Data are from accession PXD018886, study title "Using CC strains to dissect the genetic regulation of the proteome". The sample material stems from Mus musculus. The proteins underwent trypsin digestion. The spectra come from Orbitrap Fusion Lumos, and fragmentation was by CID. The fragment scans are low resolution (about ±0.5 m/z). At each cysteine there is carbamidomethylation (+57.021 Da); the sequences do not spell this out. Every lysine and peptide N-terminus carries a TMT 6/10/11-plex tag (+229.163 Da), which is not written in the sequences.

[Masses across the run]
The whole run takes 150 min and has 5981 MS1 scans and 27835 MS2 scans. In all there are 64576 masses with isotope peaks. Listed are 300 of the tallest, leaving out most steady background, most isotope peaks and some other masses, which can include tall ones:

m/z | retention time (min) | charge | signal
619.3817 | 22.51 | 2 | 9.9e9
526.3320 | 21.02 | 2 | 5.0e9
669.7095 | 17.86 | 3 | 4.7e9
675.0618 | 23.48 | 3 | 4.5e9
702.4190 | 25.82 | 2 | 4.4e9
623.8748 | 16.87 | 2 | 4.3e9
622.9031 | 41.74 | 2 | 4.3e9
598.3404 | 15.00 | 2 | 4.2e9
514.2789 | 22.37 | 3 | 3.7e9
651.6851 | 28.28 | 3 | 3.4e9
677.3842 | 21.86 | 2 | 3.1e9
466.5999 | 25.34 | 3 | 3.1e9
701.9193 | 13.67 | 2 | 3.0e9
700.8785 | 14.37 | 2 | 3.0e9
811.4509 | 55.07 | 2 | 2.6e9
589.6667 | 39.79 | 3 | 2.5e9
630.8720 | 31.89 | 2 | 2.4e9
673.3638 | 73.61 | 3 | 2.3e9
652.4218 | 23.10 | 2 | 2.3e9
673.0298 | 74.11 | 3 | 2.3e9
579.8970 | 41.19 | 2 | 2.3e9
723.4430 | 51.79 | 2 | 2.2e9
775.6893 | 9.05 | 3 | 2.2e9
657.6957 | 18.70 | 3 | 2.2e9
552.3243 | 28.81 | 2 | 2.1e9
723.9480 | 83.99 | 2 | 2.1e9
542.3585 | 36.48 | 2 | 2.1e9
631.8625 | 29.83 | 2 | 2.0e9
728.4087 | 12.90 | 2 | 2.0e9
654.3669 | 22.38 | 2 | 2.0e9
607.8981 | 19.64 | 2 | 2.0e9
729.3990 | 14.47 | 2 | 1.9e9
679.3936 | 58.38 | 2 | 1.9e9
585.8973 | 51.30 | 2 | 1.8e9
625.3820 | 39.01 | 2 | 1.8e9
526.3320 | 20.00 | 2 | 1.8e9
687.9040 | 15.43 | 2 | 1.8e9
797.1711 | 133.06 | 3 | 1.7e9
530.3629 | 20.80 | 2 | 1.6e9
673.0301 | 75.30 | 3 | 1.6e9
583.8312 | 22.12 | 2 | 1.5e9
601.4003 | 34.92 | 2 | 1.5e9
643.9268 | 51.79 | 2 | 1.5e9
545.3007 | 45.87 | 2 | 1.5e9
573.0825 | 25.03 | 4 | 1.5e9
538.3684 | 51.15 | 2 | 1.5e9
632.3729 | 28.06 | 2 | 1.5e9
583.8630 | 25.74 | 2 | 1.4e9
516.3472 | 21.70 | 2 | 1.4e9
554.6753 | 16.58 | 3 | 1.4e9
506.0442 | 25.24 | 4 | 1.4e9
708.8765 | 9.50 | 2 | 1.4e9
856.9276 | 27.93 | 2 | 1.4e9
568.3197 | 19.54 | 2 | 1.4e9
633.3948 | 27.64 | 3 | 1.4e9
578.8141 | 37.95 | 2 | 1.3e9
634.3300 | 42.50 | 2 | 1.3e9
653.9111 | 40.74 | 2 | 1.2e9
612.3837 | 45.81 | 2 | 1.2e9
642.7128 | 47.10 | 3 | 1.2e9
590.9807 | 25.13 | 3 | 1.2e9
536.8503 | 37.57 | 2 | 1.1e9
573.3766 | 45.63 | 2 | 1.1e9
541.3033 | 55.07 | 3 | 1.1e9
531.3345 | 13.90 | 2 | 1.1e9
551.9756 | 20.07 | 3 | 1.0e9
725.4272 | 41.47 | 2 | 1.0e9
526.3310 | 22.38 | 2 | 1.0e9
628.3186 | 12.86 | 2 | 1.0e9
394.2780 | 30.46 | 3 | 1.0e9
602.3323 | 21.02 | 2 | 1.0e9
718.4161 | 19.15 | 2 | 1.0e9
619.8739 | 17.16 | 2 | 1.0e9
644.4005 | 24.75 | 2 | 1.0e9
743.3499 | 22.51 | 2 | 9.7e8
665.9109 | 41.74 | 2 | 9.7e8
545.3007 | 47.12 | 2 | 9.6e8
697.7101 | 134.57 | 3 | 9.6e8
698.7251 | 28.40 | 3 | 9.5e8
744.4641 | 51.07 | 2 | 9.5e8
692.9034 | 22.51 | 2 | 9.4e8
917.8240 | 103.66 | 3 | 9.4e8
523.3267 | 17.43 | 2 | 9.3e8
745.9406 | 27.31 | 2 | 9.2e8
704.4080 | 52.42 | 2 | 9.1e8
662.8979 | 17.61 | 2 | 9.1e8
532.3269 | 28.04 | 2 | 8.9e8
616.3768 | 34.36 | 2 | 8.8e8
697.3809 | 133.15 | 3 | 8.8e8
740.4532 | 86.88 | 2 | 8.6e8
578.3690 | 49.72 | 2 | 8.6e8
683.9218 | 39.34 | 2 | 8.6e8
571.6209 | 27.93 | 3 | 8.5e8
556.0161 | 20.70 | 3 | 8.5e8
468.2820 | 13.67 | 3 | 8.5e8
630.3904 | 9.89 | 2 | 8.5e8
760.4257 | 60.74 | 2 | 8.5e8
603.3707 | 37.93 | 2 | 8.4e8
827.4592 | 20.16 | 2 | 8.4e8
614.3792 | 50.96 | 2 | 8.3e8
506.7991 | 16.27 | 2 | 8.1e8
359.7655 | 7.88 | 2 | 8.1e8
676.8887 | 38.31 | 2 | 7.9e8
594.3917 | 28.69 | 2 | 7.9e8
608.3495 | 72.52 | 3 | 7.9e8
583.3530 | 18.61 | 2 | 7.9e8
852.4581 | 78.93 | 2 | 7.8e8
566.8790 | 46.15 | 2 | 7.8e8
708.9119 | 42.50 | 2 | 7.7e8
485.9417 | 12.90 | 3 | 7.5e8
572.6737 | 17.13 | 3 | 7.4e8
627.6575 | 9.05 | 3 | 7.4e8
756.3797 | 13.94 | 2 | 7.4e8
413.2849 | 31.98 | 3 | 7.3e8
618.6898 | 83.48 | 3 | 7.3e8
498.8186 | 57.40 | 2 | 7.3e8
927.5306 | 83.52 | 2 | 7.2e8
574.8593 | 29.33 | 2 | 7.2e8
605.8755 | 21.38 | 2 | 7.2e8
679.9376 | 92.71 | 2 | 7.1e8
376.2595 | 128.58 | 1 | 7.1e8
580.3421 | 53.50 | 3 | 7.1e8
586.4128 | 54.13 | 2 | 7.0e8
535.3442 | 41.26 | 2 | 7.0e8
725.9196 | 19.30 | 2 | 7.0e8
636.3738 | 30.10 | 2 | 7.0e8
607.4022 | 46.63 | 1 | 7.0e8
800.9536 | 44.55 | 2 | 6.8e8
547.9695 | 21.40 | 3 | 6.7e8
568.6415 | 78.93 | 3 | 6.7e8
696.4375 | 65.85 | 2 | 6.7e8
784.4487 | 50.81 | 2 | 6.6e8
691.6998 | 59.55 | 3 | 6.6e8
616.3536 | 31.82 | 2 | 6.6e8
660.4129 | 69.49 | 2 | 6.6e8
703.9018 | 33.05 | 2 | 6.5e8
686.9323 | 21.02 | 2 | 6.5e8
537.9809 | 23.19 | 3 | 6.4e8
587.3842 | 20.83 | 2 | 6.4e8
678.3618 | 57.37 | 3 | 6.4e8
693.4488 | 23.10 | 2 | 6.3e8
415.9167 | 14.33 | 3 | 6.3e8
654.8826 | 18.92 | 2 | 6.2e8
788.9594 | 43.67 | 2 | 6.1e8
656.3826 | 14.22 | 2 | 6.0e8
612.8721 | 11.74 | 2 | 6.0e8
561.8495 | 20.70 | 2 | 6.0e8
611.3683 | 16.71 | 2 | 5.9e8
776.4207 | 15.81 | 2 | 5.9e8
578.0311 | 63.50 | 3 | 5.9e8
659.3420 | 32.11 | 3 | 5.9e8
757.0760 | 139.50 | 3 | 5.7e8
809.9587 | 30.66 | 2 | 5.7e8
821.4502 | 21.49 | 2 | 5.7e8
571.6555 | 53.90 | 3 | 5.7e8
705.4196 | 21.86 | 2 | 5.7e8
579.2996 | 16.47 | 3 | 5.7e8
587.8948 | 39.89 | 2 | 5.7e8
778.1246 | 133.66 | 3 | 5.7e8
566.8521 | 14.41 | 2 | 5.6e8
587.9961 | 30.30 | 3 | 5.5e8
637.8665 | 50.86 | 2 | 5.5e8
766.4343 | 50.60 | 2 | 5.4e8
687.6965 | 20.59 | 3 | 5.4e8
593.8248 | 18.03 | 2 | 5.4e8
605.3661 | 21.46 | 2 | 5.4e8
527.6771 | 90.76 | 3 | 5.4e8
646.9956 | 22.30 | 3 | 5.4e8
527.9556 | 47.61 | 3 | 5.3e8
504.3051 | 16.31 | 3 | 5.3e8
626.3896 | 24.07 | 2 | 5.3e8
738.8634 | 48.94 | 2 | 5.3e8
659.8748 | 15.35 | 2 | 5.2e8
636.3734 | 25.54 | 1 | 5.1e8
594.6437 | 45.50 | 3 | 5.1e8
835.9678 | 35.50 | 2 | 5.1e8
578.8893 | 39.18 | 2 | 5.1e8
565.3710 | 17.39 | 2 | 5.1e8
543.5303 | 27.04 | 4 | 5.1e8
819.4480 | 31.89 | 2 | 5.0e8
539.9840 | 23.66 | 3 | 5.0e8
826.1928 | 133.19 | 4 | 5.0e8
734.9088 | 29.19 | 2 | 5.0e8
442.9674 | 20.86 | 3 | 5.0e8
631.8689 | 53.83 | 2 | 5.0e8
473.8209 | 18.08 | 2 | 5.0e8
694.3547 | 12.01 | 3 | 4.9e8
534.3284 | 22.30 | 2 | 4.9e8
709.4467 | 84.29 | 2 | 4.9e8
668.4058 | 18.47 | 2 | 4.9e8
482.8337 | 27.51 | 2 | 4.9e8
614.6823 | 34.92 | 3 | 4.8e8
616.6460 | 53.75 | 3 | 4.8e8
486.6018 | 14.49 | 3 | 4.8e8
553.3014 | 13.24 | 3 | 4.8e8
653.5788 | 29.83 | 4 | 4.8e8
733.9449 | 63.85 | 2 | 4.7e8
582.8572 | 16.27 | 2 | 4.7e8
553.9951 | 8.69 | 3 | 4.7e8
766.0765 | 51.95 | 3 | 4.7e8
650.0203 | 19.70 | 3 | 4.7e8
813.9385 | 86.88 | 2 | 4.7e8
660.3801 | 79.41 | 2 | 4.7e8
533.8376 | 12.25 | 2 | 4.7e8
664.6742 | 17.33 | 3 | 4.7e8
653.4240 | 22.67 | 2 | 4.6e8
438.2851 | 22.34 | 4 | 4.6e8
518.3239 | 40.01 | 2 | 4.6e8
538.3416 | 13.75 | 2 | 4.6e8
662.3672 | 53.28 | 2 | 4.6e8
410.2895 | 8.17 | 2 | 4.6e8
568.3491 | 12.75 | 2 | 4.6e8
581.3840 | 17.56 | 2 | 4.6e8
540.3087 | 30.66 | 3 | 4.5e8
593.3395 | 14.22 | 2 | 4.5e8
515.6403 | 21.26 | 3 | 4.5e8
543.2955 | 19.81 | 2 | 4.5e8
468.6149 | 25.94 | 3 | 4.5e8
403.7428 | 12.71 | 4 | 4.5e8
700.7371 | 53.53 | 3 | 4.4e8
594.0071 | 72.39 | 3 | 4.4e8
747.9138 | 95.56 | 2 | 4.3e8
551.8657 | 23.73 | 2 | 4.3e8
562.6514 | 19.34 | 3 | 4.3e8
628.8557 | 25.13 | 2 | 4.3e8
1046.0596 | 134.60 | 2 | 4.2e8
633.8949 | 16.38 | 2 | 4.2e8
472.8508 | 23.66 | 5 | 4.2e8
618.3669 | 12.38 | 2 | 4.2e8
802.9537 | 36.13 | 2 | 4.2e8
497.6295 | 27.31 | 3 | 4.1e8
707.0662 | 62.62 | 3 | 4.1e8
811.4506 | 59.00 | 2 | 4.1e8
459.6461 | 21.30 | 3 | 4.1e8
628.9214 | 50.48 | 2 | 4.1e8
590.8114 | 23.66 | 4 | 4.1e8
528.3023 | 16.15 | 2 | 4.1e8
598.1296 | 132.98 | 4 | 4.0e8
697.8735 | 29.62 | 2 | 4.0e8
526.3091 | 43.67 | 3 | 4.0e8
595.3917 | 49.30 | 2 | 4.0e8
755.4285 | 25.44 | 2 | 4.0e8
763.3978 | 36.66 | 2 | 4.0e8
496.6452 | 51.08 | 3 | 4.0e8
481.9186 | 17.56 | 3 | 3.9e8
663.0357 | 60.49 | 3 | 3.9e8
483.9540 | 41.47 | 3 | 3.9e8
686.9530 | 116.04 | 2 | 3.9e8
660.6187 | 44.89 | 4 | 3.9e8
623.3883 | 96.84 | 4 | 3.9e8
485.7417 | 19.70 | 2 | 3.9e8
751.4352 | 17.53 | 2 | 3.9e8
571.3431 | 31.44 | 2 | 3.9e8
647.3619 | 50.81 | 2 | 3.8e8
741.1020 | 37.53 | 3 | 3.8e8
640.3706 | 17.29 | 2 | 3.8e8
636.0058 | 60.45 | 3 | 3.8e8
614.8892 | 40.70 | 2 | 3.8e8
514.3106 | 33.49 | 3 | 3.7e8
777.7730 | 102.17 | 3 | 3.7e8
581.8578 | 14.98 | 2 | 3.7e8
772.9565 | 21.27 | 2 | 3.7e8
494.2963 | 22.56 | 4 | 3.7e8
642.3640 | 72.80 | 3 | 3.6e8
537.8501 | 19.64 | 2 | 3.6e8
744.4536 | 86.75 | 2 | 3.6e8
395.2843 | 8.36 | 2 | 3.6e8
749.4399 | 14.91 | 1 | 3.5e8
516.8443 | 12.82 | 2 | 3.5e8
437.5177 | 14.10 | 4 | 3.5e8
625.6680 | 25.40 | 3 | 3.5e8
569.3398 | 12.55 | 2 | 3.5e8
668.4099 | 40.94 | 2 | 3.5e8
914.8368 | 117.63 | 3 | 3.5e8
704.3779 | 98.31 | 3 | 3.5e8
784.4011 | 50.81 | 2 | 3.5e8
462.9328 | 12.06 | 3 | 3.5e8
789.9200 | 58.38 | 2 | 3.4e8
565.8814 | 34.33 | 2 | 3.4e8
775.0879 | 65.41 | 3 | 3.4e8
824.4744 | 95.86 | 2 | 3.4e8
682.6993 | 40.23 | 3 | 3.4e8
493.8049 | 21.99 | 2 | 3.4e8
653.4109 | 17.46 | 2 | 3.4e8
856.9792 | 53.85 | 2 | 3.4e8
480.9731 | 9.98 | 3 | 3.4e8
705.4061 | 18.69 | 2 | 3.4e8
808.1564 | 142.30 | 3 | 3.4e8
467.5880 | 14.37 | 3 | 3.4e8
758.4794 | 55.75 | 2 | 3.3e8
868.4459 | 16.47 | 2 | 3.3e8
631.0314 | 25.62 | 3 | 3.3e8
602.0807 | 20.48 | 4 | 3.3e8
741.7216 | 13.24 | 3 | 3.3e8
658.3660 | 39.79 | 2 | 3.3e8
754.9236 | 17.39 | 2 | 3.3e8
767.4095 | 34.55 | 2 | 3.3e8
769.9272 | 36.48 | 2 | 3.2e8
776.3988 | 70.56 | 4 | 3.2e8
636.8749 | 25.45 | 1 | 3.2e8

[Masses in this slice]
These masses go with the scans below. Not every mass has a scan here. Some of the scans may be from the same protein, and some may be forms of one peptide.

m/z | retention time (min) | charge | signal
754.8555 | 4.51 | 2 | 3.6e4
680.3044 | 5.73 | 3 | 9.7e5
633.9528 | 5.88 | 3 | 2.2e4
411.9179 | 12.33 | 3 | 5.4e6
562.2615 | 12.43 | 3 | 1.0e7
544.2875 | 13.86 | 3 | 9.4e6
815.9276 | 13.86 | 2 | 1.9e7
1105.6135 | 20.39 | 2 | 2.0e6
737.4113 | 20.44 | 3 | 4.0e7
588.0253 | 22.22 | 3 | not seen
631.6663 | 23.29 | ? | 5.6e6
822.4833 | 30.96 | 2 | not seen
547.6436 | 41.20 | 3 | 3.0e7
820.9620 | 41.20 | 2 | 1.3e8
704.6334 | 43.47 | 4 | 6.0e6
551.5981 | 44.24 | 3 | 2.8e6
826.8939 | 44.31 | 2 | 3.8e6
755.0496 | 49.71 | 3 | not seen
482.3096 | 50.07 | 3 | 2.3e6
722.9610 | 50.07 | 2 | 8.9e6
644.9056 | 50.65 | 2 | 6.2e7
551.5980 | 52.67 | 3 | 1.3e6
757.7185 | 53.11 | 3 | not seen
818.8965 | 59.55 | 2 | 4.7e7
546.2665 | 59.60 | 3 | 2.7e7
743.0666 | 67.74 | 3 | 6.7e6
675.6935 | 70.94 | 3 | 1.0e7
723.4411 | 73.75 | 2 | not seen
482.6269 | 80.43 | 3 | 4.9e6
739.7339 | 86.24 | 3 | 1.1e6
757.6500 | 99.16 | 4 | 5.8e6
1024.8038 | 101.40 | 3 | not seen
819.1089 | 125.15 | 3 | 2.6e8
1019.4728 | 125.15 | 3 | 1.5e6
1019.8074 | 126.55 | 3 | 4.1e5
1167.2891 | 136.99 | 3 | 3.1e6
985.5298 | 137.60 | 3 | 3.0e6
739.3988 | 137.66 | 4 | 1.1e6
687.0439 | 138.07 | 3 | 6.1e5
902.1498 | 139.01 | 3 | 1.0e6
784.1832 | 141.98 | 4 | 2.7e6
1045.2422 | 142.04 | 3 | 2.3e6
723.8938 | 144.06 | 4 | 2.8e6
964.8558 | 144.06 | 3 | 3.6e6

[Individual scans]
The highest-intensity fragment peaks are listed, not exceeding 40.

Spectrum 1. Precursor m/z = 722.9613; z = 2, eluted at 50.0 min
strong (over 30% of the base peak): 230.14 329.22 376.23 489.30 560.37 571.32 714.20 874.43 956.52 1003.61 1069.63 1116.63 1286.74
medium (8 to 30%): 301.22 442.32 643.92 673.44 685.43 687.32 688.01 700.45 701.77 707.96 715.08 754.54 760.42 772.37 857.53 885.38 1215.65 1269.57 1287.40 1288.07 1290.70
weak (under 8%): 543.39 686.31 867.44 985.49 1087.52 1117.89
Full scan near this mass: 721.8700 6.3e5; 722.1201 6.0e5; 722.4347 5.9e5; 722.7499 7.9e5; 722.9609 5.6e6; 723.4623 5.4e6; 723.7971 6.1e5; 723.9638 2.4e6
Matches:
- VLENSLALK - 99%
Source protein: Major urinary protein 20 (Mup20, Q5FW60)
Peak annotations: 376.23: y1, 489.30: y2, 560.37: y3, 673.44: y4, 760.42: y5, 874.43: y6, 1003.61: y7, 1116.63: y8, 329.22: b1, 442.32: b2, 571.32: b3, 685.43: b4, 772.37: b5, 885.38: b6, 956.52: b7, 1069.63: b8, 985.49: y7-H2O, 867.44: b6-H2O, 301.22: a1, 857.53: y6-NH3 or a6, 714.20: prec-H2O++, 686.31: b4 isotope

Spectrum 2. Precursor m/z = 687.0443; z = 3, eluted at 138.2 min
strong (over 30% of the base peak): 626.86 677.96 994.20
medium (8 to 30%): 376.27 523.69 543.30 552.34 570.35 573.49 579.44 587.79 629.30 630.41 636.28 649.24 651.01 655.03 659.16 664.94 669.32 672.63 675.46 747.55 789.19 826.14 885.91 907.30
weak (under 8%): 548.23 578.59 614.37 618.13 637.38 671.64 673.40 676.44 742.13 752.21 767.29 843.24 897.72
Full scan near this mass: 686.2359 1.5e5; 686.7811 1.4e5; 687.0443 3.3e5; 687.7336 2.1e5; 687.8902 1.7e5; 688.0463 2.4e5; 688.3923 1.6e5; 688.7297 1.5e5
Matches:
- ANVISELNSILQQMNR - 90%
Source protein: SH3 and multiple ankyrin repeat domains protein 2 (Shank2, Q80Z38)
Peak annotations: 548.23: y4, 789.19: y6, 552.34: y9++, 579.44: b9++, 636.28: b10++, 885.91: b14++, 570.35: b9-H2O++, 626.86: b10-H2O++, 747.55: b12-H2O++

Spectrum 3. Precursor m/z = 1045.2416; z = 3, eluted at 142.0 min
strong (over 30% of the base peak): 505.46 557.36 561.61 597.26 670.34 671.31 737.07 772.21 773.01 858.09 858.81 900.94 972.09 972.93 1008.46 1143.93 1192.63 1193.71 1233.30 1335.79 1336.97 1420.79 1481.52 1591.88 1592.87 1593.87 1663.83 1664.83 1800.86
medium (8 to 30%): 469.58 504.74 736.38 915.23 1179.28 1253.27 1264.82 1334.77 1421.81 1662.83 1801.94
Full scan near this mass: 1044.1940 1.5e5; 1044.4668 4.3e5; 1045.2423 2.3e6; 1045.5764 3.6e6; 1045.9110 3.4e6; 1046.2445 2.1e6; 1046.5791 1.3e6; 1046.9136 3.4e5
Matches:
- DVLLPGLALAAAHAGDLDTLQAFVELDR - 90%
Source protein: 60 kDa lysophospholipase (Aspg, A0JNU3)
Peak annotations: 1591.88: y14, 1662.83: y15, 900.94: y16++, 557.36: b3, 670.34: b4, 469.58: b7++, 1008.46: b8, 504.74: b8++, 1192.63: b10, 1334.77: b12, 736.38: b13++, 772.21: b14++, 858.09: b16++, 671.31: b4 isotope, 1193.71: b10 isotope

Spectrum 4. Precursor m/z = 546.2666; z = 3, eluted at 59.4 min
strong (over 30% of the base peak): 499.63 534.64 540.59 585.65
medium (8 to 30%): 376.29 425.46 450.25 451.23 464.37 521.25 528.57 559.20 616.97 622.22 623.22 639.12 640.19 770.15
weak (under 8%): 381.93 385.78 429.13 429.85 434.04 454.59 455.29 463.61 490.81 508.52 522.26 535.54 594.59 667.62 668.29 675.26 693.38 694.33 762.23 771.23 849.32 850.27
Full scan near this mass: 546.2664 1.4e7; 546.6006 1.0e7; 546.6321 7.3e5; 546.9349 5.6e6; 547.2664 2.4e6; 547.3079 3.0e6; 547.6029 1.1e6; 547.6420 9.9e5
Matches:
- MMFMSSATAFQR - 99%
Source protein: Microsomal glutathione S-transferase 1 (Mgst1, Q91VS7)
Peak annotations: 450.25: y3, 521.25: y4, 622.22: y5, 693.38: y6, 434.04: y8++, 499.63: y9++, 770.15: b4, 559.20: b8++, 639.12: b3 or y11++, 540.59: prec-H2O+++, 451.23: y3 isotope

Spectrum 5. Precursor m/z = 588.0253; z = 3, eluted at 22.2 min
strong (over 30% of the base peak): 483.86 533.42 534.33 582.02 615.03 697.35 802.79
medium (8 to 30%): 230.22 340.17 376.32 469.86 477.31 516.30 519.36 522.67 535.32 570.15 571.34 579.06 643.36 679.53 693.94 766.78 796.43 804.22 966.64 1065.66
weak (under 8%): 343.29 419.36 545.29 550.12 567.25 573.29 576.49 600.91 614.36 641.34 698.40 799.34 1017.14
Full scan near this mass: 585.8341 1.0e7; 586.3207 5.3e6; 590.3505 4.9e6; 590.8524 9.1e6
Matches:
- LRPVAAEVYGTK - 99%
Source protein: Lactotransferrin (Ltf, P08071)
Peak annotations: 376.32: y1, 477.31: y2, 697.35: y4, 796.43: y5, 343.29: b1, 419.36: b6++, 966.64: b7, 483.86: b7++, 1065.66: b8, 533.42: b8++, 615.03: b9++, 643.36: b10++, 693.94: b11++, 516.30: y3-H2O, 582.02: prec-H2O+++, 698.40: y4 isotope

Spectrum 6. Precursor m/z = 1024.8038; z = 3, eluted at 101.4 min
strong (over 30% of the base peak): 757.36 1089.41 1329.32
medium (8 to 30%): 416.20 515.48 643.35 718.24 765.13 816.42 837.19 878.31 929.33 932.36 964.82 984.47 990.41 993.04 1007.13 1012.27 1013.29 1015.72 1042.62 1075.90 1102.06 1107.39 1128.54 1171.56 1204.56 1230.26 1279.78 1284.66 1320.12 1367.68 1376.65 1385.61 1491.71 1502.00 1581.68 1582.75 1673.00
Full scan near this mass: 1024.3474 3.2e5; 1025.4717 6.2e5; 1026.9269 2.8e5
Matches:
- FSYDTFVDYDVDEDDM[Oxidation]INQVLQR - 90%
Source protein: E3 ubiquitin-protein ligase RNF114 (Rnf114, Q9ET26)
Peak annotations: 416.20: y3, 643.35: y5, 757.36: y6, 1376.65: y11, 1491.71: y12, 990.41: b6, 1089.41: b7, 1204.56: b8, 1367.68: b9, 1581.68: b11, 1102.06: b16++, 1279.78: b19++, 1329.32: b20++, 1385.61: b21++, 1320.12: b20-H2O++, 1582.75: b11 isotope

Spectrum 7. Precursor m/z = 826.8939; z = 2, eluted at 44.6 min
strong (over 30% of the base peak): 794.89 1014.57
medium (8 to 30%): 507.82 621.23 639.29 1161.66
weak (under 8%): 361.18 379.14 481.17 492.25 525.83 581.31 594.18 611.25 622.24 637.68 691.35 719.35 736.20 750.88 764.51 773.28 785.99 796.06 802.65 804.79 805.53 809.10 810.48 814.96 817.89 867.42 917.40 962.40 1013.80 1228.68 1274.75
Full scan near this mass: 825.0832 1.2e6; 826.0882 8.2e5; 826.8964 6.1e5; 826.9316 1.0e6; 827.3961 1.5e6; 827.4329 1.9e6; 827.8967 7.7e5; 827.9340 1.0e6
Matches:
- MMFM[Oxidation]SSATAFQR - 90%
Source protein: Microsomal glutathione S-transferase 1 (Mgst1, Q91VS7)
Peak annotations: 1014.57: y9, 507.82: y9++, 1161.66: y10, 581.31: y10++, 492.25: b2, 639.29: b3, 621.23: b3-H2O, 611.25: a3, 817.89: prec-H2O++

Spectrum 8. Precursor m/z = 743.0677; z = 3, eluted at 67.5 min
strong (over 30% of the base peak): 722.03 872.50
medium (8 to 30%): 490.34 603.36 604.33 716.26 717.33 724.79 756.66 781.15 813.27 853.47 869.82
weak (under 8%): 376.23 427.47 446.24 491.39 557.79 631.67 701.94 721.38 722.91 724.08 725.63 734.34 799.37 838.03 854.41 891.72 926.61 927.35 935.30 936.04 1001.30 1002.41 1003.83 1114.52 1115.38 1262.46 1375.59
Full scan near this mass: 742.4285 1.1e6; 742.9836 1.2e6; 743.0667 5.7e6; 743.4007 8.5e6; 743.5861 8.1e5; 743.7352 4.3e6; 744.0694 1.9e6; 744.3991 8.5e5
Matches:
- TDYDNYIM[Oxidation]IHLINK - 99%
Source protein: Major urinary protein 20 (Mup20, Q5FW60) (or a close relative)
Peak annotations: 376.23: y1, 490.34: y2, 603.36: y3, 716.26: y4, 853.47: y5, 427.47: y5++, 891.72: y12++, 446.24: b2, 1001.30: b6, 1114.52: b7, 756.66: b10++, 813.27: b11++, 869.82: b12++, 926.61: b13++, 491.39: y2 isotope, 604.33: y3 isotope, 717.33: y4 isotope, 854.41: y5 isotope, 1115.38: b7 isotope

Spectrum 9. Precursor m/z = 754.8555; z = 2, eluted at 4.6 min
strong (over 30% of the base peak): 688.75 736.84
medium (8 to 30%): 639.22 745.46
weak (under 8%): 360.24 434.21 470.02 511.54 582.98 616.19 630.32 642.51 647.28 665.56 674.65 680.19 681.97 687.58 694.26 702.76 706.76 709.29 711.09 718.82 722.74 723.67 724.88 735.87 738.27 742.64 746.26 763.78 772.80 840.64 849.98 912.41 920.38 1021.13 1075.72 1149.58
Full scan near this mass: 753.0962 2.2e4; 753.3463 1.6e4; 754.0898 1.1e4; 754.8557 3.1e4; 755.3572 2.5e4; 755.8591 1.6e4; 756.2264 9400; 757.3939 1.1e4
Matches:
- GM[Oxidation]PQM[Oxidation]NTQQVN - 90%
Source protein: Caprin-1 (Caprin1, Q60865)
Peak annotations: 360.24: y3, 434.21: b2, 920.38: b6, 1149.58: b8, 745.46: prec-H2O++

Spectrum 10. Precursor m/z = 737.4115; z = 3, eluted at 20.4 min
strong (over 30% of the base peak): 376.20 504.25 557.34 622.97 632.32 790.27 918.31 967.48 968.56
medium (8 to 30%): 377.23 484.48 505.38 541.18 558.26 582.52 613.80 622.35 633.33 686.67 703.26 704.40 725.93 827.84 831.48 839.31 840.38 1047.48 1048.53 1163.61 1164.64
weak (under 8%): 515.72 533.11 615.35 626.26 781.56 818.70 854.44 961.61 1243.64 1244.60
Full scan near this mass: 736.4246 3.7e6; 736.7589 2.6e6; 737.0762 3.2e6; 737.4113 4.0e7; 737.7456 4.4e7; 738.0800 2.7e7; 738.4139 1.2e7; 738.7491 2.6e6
Matches:
- VDLPGQQPVSEQAQQK - 99%
Source protein: Alpha-2-antiplasmin (Serpinf2, Q61247)
Peak annotations: 376.20: y1, 504.25: y2, 632.32: y3, 703.26: y4, 831.48: y5, 1047.48: y7, 1243.64: y9, 622.35: y9++, 686.67: y10++, 827.84: y13++, 557.34: b3, 839.31: b6, 967.48: b7, 1163.61: b9, 582.52: b9++, 790.27: b13++, 854.44: b14++, 918.31: b15++, 615.35: y3-NH3, 613.80: y9-NH3++ or y9-H2O++, 377.23: y1 isotope, 505.38: y2 isotope, 558.26: b3 isotope, 633.33: y3 isotope, 704.40: y4 isotope, 1048.53: y7 isotope, 1244.60: y9 isotope

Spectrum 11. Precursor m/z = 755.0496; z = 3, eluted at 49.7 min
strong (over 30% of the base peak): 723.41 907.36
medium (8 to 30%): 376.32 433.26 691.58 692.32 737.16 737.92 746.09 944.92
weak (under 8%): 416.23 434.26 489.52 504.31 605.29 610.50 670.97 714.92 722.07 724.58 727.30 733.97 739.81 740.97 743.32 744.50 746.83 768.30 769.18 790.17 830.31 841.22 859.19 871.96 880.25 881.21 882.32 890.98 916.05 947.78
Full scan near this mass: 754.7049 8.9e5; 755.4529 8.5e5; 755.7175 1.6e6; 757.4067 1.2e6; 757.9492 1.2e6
Matches:
- GDADAMSLDGGYIYTAGK - 90%
Source protein: Lactotransferrin (Ltf, P08071)
Peak annotations: 376.32: y1, 433.26: y2, 504.31: y3, 605.29: y4, 768.30: y5, 737.16: y12++, 790.17: b6, 691.58: b12++, 944.92: b17++, 907.36: b16-H2O++ or b16-NH3++, 434.26: y2 isotope, 769.18: y5 isotope

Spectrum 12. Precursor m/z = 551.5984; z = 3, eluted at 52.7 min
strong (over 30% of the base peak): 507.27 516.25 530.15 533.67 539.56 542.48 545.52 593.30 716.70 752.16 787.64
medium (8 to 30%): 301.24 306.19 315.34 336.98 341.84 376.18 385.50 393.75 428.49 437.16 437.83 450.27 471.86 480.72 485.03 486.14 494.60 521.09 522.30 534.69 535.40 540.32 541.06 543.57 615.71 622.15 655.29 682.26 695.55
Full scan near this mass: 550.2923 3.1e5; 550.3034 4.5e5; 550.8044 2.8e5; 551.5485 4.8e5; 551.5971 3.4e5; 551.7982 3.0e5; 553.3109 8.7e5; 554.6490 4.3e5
Matches:
- M[Oxidation]MFMSSATAFQR - 50%
- MM[Oxidation]FMSSATAFQR - 25%
- MMFM[Oxidation]SSATAFQR - 15%
The doubt is over which residue is modified.
Source protein: Microsomal glutathione S-transferase 1 (Mgst1, Q91VS7)
Peak annotations for the first candidate: 450.27: y3, 521.09: y4, 622.15: y5, 655.29: b3, 480.72: b6++, 516.25: b7++, 507.27: b7-H2O++, 593.30: b9-H2O++, 545.52: prec-H2O+++

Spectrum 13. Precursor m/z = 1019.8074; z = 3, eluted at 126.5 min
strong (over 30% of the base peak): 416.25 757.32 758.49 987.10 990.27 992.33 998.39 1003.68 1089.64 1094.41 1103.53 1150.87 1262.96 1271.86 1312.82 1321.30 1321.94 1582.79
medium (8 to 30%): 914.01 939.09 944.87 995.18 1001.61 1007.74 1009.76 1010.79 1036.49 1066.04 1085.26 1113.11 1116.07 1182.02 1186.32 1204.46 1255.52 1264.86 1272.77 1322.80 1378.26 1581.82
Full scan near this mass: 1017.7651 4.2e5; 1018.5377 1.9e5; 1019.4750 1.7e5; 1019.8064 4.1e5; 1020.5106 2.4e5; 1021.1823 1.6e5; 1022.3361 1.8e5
Matches:
- FSYDTFVDYDVDEDDMINQVLQR via the M+1 peak - 90%
Source protein: E3 ubiquitin-protein ligase RNF114 (Rnf114, Q9ET26)
Peak annotations: 416.25: y3, 757.32: y6, 1001.61: y8, 990.27: b6, 1089.64: b7, 1204.46: b8, 1581.82: b11, 1094.41: b16++, 1150.87: b17++, 1271.86: b19++, 1321.30: b20++, 1085.26: b16-H2O++ or b16-NH3++, 758.49: y6 isotope

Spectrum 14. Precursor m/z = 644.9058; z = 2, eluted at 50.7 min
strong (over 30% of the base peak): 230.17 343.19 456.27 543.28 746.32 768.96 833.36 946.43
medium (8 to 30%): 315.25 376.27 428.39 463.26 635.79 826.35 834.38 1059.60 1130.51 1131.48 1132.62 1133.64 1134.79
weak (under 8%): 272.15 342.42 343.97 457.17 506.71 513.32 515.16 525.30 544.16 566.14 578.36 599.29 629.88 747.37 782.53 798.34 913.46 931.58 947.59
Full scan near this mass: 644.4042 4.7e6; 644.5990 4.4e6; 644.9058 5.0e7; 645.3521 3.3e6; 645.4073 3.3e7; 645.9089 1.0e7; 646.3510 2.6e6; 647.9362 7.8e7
Matches:
- LISPWSK - 99%
Source protein: Immunity-related GTPase family M protein 3 (Igtp, Q9DCE9)
Peak annotations: 376.27: y1, 463.26: y2, 746.32: y4, 833.36: y5, 946.43: y6, 343.19: b1, 456.27: b2, 543.28: b3, 826.35: b5, 913.46: b6, 525.30: b3-H2O, 315.25: a1, 428.39: a2, 515.16: a3, 798.34: a5, 635.79: prec-H2O++, 457.17: b2 isotope, 544.16: b3 isotope, 747.37: y4 isotope, 834.38: y5 isotope, 947.59: y6 isotope

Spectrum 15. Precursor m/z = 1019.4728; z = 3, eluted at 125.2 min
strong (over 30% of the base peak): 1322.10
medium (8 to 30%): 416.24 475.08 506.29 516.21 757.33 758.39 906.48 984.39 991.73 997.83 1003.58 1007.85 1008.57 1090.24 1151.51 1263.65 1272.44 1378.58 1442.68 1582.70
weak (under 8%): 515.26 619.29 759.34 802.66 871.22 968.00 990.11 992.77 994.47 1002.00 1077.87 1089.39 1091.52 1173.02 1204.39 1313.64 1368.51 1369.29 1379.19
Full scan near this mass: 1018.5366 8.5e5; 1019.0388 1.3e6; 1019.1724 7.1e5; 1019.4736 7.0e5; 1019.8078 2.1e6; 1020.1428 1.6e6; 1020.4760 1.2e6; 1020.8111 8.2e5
Against scan 6, this peptide measures about 15.99 Da lighter. Shared peaks include scan 6's b7, b8, y3 and y6.
Matches:
- FSYDTFVDYDVDEDDMINQVLQR - 90%
Source protein: E3 ubiquitin-protein ligase RNF114 (Rnf114, Q9ET26)
Peak annotations: 416.24: y3, 515.26: y4, 757.33: y6, 1089.39: b7, 1204.39: b8, 1368.51: b21-H2O++, 984.39: y16++ or y8-NH3, 758.39: y6 isotope

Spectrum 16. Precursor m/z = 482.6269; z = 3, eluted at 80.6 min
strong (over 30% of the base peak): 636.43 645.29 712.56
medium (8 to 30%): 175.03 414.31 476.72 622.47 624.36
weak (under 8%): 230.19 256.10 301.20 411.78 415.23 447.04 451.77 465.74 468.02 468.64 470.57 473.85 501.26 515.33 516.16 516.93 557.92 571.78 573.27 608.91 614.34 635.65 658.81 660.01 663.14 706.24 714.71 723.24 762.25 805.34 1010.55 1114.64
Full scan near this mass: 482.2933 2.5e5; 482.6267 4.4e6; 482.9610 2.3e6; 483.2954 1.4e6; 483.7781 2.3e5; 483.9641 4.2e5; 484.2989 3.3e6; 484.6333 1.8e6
Matches: unidentified

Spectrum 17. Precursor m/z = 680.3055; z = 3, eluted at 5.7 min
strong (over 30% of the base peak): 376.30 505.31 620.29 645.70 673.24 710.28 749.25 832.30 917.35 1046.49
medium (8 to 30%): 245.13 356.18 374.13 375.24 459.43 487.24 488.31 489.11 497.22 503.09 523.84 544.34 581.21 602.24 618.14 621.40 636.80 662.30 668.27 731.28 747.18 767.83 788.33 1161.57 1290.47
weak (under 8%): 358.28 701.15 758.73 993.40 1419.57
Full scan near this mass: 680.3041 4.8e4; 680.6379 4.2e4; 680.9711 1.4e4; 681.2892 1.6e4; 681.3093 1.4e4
Matches:
- QDAEDEEDEEDEK - 99%
Source protein: Nuclear migration protein nudC (Nudc, O35685)
Peak annotations: 376.30: y1, 505.31: y2, 620.29: y3, 749.25: y4, 993.40: y6, 497.22: y6++, 544.34: b3, 673.24: b4, 788.33: b5, 917.35: b6, 459.43: b6++, 1046.49: b7, 523.84: b7++, 1161.57: b8, 581.21: b8++, 1290.47: b9, 645.70: b9++, 1419.57: b10, 710.28: b10++, 767.83: b11++, 832.30: b12++, 487.24: y2-H2O, 602.24: y3-H2O, 731.28: y4-H2O, 636.80: b9-H2O++, 701.15: b10-H2O++, 758.73: b11-H2O++, 488.31: y2-NH3 or y6-H2O++, 621.40: y3 isotope

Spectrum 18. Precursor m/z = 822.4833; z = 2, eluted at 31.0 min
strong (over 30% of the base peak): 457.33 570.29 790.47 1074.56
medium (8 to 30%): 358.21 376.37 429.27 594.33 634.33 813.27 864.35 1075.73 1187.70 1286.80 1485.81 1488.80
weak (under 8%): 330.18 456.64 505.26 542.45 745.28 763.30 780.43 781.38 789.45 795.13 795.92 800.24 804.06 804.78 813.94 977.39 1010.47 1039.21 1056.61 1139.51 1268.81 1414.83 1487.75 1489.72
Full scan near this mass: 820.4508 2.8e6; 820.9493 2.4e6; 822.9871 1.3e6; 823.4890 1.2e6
Matches:
- QVIPLTEEEK - 99%
Source protein: Acyl-coenzyme A thioesterase 11 (Acot11, Q8VHQ9)
Peak annotations: 376.37: y1, 505.26: y2, 634.33: y3, 763.30: y4, 864.35: y5, 1074.56: y7, 1187.70: y8, 594.33: y8++, 1286.80: y9, 358.21: b1, 457.33: b2, 570.29: b3, 780.43: b5, 1010.47: b7, 1139.51: b8, 1056.61: y7-H2O, 330.18: a1, 429.27: a2, 542.45: a3, 813.27: prec-H2O++, 1075.73: y7 isotope

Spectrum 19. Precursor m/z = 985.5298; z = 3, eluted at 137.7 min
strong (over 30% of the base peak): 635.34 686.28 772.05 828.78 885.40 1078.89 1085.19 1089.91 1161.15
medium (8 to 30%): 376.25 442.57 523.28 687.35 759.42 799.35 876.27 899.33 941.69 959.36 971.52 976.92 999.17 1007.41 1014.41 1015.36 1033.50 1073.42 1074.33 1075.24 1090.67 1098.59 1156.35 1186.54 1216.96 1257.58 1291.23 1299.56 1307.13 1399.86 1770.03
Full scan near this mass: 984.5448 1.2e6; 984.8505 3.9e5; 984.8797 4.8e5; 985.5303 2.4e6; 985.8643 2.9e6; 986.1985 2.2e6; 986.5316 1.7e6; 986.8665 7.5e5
Matches:
- EALENIDPATQMLILNCIYFK - 99%
Source protein: Heparin cofactor 2 (Serpind1, P49182)
Peak annotations: 376.25: y1, 523.28: y2, 686.28: y3, 799.35: y4, 959.36: y5, 1073.42: y6, 1186.54: y7, 1299.56: y8, 971.52: y14++, 1085.19: y16++, 899.33: b6, 1014.41: b7, 772.05: b12++, 828.78: b13++, 885.40: b14++, 941.69: b15++, 1078.89: b17++, 1216.96: b19++, 687.35: y3 isotope, 1015.36: b7 isotope, 1074.33: y6 isotope

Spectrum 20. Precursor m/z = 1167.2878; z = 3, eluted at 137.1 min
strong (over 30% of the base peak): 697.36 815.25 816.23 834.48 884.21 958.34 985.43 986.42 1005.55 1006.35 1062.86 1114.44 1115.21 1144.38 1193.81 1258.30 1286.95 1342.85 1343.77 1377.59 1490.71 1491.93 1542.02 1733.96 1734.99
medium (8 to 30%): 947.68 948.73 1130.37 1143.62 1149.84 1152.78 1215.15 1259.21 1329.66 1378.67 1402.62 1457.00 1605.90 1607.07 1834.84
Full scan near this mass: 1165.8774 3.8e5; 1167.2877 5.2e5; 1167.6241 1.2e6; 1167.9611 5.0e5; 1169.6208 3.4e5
Matches:
- GPVTIPYPLFQ[Deamidated]SHVEDLYVEGLPEGIPFR - 40%
Source protein: General transcription factor II-I (Gtf2i, Q9ESZ8), if the peptide is right
Peak annotations: 815.25: y7, 985.43: y9, 1114.44: y10, 1733.96: y15, 1402.62: y24++, 697.36: b5, 834.48: b13++, 884.21: b14++, 948.73: b15++, 1062.86: b17++, 1144.38: b18++, 1193.81: b19++, 1258.30: b20++, 1286.95: b21++, 816.23: y7 isotope, 1734.99: y15 isotope

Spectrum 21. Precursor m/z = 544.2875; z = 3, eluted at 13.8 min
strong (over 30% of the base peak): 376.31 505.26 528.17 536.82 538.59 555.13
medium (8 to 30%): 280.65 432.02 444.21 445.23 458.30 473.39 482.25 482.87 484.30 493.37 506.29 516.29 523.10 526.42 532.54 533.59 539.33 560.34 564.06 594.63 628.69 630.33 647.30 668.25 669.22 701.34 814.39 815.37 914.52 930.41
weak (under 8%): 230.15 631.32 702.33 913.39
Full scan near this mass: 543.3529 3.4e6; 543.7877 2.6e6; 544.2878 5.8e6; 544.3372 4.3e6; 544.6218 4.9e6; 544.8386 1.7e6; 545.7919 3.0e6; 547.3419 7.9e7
Matches:
- NADGGFATYEK - 90%
Source protein: Lanosterol synthase (Lss, Q8BLN5)
Peak annotations: 376.31: y1, 505.26: y2, 668.25: y3, 523.10: y7++, 432.02: b7++, 482.25: b8++, 564.06: b9++, 628.69: b10++, 473.39: b8-H2O++, 538.59: prec-H2O+++

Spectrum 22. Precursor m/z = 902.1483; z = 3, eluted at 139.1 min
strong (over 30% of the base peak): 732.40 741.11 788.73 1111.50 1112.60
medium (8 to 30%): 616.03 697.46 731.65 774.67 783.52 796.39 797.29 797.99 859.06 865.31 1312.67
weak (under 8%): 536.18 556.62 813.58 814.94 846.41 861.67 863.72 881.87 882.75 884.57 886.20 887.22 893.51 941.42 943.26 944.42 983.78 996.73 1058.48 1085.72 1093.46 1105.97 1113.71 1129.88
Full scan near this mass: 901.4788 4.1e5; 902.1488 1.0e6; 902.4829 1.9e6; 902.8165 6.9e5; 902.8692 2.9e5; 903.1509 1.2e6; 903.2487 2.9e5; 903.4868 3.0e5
Matches:
- LTELMFEHYSIPAFFLCK - 99%
Source protein: Actin-like protein 6A (Actl6a, Q9Z2N8)
Peak annotations: 536.18: y2, 796.39: y4, 943.26: y5, 1111.50: y7, 944.42: y13++, 1093.46: b7, 616.03: b8++, 697.46: b9++, 741.11: b10++, 731.65: b10-H2O++, 797.29: b11++ or y11-H2O++, 1112.60: y7 isotope

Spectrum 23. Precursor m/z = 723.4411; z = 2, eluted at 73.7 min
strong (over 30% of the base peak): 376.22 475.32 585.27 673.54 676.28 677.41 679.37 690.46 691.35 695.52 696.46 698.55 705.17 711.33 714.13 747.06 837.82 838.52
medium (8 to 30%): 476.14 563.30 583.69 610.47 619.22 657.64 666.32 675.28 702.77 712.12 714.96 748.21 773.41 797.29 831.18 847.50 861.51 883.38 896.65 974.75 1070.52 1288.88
Matches:
- EILIAWDK - 80%
Source protein: TBC1 domain family member 4 (Tbc1d4, Q8BYJ6), if the peptide is right
Peak annotations: 376.22: y1, 677.41: y3, 861.51: y5, 974.75: y6, 585.27: b3, 698.55: b4, 1070.52: b7, 714.13: prec-H2O++

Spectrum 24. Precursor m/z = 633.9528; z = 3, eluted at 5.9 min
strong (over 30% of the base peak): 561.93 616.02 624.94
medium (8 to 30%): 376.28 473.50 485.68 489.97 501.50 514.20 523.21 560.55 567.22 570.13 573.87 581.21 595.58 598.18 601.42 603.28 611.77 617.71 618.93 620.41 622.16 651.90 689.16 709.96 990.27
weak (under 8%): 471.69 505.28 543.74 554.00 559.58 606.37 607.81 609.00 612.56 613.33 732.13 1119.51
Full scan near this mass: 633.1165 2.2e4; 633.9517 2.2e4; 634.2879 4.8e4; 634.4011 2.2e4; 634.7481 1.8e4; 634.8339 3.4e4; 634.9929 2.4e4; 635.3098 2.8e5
Matches:
- EEDEEEEEEM[Oxidation]K - 90%
Source protein: Isoform Alpha of Nectin-2 (Nectin2, P32507-2) (or a close relative)
Peak annotations: 376.28: y1, 523.21: y2, 603.28: b3, 732.13: b4, 990.27: b6, 1119.51: b7, 560.55: b7++, 624.94: b8++, 689.16: b9++, 505.28: y2-H2O, 616.02: b8-H2O++

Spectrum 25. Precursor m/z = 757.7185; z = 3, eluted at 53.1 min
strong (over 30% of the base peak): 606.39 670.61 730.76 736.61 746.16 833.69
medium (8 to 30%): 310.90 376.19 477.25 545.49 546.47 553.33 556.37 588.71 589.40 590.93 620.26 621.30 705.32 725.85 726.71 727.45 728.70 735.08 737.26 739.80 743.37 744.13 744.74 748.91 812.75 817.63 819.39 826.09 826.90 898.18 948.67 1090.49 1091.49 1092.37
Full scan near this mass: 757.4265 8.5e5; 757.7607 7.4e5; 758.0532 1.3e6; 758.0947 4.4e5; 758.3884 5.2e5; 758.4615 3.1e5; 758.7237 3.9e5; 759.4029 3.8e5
Matches:
- SMPCADDVAYINVETK - 90%
Source protein: GSK3B-interacting protein (Gskip, Q8BGR8)
Peak annotations: 376.19: y1, 477.25: y2, 606.39: y3, 705.32: y4, 819.39: y5, 553.33: b8++, 588.71: b9++, 670.61: b10++, 726.71: b11++, 833.69: b13++, 898.18: b14++, 948.67: b15++

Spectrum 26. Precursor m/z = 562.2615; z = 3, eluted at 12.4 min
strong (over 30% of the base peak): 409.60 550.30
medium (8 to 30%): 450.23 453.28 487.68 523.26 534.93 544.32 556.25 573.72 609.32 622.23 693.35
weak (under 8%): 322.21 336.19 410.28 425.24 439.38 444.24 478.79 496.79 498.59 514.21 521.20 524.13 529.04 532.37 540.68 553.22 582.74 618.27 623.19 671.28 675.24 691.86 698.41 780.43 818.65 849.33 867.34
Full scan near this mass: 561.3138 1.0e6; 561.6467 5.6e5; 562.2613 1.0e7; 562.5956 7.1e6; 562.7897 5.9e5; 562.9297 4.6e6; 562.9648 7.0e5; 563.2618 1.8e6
Matches:
- M[Dioxidation]MFM[Oxidation]SSATAFQR - 45%
- MM[Dioxidation]FM[Oxidation]SSATAFQR - 40%
The doubt is over which residue is modified.
Source protein: Microsomal glutathione S-transferase 1 (Mgst1, Q91VS7)
Peak annotations for the first candidate: 450.23: y3, 521.20: y4, 622.23: y5, 693.35: y6, 780.43: y7, 867.34: y8, 671.28: b3, 409.60: b4++, 453.28: b5++, 496.79: b6++, 532.37: b7++, 582.74: b8++, 618.27: b9++, 691.86: b10++, 487.68: b6-H2O++, 523.26: b7-H2O++, 573.72: b8-H2O++, 609.32: b9-H2O++, 556.25: prec-H2O+++, 623.19: y5 isotope

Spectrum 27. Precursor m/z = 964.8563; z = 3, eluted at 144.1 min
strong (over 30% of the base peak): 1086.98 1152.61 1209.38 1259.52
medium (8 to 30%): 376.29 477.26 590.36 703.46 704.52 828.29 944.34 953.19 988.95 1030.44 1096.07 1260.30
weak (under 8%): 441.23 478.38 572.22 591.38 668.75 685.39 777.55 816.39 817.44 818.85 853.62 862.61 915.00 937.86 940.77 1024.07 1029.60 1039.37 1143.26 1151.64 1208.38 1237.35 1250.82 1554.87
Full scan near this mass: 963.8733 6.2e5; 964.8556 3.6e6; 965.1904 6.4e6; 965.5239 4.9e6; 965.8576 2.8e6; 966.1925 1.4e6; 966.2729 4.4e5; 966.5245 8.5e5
Matches:
- QLM[Oxidation]DNEVLM[Oxidation]AFTSYATIILTK - 90%
Source protein: Microsomal glutathione S-transferase 1 (Mgst1, Q91VS7)
Peak annotations: 376.29: y1, 477.26: y2, 590.36: y3, 703.46: y4, 816.39: y5, 1151.64: y8, 1024.07: y16++, 777.55: b11++, 828.29: b12++, 953.19: b14++, 988.95: b15++, 1259.52: b20++, 685.39: y4-H2O, 818.85: b12-H2O++, 862.61: b13-H2O++, 1086.98: b17-H2O++, 1143.26: b18-H2O++, 944.34: b14-H2O++ or b14-NH3++, 1030.44: b16-H2O++ or b16-NH3++, 478.38: y2 isotope, 591.38: y3 isotope, 704.52: y4 isotope

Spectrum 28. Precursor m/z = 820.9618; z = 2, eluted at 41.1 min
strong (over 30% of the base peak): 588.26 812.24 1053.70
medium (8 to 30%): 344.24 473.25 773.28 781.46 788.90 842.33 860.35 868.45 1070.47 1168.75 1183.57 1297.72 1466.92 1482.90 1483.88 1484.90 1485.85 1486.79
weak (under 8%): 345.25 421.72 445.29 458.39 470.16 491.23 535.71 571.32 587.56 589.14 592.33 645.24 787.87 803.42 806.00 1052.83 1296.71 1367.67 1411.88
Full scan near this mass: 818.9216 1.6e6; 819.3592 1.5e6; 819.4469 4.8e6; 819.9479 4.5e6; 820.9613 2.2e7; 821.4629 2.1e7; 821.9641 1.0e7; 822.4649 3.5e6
Matches:
- NEDGQSPLLLAVR - 99%
Source protein: 60 kDa lysophospholipase (Aspg, A0JNU3)
Peak annotations: 345.25: y3, 458.39: y4, 781.46: y7, 868.45: y8, 1053.70: y10, 1168.75: y11, 1297.72: y12, 344.24: b1, 473.25: b2, 588.26: b3, 645.24: b4, 773.28: b5, 860.35: b6, 1070.47: b8, 1183.57: b9, 1296.71: b10, 1367.67: b11, 1466.92: b12, 842.33: b6-H2O, 445.29: a2, 812.24: prec-H2O++, 589.14: b3 isotope

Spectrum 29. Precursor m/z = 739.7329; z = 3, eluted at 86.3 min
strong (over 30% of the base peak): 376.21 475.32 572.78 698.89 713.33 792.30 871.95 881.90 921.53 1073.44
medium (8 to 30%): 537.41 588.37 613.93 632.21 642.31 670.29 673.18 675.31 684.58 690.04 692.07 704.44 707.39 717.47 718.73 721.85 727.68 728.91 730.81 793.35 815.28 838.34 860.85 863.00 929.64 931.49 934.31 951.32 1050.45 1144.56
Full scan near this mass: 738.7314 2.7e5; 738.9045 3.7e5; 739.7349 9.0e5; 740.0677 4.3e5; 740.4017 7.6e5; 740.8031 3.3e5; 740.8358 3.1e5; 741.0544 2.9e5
Matches:
- ALSMCPPSPLGCELVK - 99%
Source protein: Insulin-like growth factor-binding protein 5 (Igfbp5, Q07079)
Peak annotations: 376.21: y1, 475.32: y2, 588.37: y3, 717.47: y4, 1144.56: y8, 572.78: y8++, 713.33: y11++, 632.21: b4, 792.30: b5, 1073.44: b8, 537.41: b8++, 642.31: b10++, 815.28: b13++, 871.95: b14++, 921.53: b15++, 704.44: y11-H2O++, 863.00: b14-H2O++

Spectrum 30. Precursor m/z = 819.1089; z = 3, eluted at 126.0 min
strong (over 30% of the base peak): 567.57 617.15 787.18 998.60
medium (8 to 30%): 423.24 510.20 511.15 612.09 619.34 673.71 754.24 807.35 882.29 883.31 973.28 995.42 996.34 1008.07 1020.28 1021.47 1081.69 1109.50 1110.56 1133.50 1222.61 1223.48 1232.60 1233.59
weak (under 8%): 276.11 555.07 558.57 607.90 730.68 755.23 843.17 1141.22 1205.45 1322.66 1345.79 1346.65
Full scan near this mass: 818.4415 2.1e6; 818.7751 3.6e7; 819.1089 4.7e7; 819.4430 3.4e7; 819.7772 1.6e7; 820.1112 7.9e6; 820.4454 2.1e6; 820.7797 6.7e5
Matches: no reliable match

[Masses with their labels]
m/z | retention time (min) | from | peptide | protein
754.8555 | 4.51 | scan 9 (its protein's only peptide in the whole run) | GM[Oxidation]PQM[Oxidation]NTQQVN | Caprin1 (rests on one peptide)
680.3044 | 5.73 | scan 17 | QDAEDEEDEEDEK | Nudc
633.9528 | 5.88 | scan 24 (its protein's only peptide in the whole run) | EEDEEEEEEM[Oxidation]K | Nectin2 (or a close relative) (rests on one peptide)
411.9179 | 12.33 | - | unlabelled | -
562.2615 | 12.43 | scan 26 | M[Dioxidation]MFM[Oxidation]SSATAFQR (site uncertain) | Mgst1
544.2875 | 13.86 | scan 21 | NADGGFATYEK | Lss
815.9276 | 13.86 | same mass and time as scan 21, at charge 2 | NADGGFATYEK | Lss
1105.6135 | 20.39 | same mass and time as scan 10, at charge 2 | VDLPGQQPVSEQAQQK | Serpinf2
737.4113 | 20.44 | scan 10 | VDLPGQQPVSEQAQQK | Serpinf2
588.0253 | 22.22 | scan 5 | LRPVAAEVYGTK | Ltf
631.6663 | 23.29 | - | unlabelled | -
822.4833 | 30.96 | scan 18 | QVIPLTEEEK | Acot11
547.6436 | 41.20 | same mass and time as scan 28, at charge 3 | NEDGQSPLLLAVR | Aspg
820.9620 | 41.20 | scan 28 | NEDGQSPLLLAVR | Aspg
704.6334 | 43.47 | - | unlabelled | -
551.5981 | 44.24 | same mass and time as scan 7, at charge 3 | MMFM[Oxidation]SSATAFQR | Mgst1
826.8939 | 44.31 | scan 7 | MMFM[Oxidation]SSATAFQR | Mgst1
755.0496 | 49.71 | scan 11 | GDADAMSLDGGYIYTAGK | Ltf
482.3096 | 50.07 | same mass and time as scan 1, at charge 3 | VLENSLALK | Mup20
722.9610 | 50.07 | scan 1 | VLENSLALK | Mup20
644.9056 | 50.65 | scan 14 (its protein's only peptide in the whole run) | LISPWSK | Igtp (rests on one peptide)
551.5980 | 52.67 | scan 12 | M[Oxidation]MFMSSATAFQR (site uncertain) | Mgst1
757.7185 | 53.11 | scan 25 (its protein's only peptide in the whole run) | SMPCADDVAYINVETK | Gskip (rests on one peptide)
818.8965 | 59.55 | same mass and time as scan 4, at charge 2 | MMFMSSATAFQR | Mgst1
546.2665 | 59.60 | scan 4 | MMFMSSATAFQR | Mgst1
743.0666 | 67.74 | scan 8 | TDYDNYIM[Oxidation]IHLINK | Mup20 (or a close relative)
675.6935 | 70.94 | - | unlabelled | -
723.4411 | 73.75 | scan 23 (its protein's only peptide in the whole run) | EILIAWDK (uncertain) | Tbc1d4, if the peptide is right (rests on one peptide)
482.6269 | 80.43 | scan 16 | unlabelled | -
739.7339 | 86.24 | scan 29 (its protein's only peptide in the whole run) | ALSMCPPSPLGCELVK | Igfbp5 (rests on one peptide)
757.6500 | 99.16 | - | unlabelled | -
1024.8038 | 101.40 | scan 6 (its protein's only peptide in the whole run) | FSYDTFVDYDVDEDDM[Oxidation]INQVLQR | Rnf114 (rests on one peptide)
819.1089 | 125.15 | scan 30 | unlabelled | -
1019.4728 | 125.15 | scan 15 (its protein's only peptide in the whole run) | FSYDTFVDYDVDEDDMINQVLQR | Rnf114 (rests on one peptide)
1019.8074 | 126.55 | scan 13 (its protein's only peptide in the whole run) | FSYDTFVDYDVDEDDMINQVLQR via the M+1 peak | Rnf114 (rests on one peptide)
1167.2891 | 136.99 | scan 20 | GPVTIPYPLFQ[Deamidated]SHVEDLYVEGLPEGIPFR (only a guess) | Gtf2i, if the peptide is right
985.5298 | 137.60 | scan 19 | EALENIDPATQMLILNCIYFK | Serpind1
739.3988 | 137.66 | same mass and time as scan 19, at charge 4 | EALENIDPATQMLILNCIYFK | Serpind1
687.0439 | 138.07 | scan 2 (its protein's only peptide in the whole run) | ANVISELNSILQQMNR | Shank2 (rests on one peptide)
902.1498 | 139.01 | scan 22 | LTELMFEHYSIPAFFLCK | Actl6a
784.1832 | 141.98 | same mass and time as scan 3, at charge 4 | DVLLPGLALAAAHAGDLDTLQAFVELDR | Aspg
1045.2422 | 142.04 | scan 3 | DVLLPGLALAAAHAGDLDTLQAFVELDR | Aspg
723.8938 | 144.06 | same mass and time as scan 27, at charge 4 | QLM[Oxidation]DNEVLM[Oxidation]AFTSYATIILTK | Mgst1
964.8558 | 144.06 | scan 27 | QLM[Oxidation]DNEVLM[Oxidation]AFTSYATIILTK | Mgst1

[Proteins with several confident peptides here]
- Scans 1 and 8: 2 peptides of Major urinary protein 20 (Mup20, Q5FW60). These scans cover residues 66-74 and 114-127 of its 181 residues. 1 of the peptides could also come from a close relative.
- Scans 3 and 28: 2 peptides of 60 kDa lysophospholipase (Aspg, A0JNU3). These scans cover residues 395-422 and 461-473 of its 564 residues.
- Scans 4, 7, 12, 26 and 27: 2 peptides of Microsomal glutathione S-transferase 1 (Mgst1, Q91VS7). These scans cover residues 6-38 of its 155 residues.
- Scans 5 and 11: 2 peptides of Lactotransferrin (Ltf, P08071). These scans cover residues 92-103 and 405-422 of its 707 residues.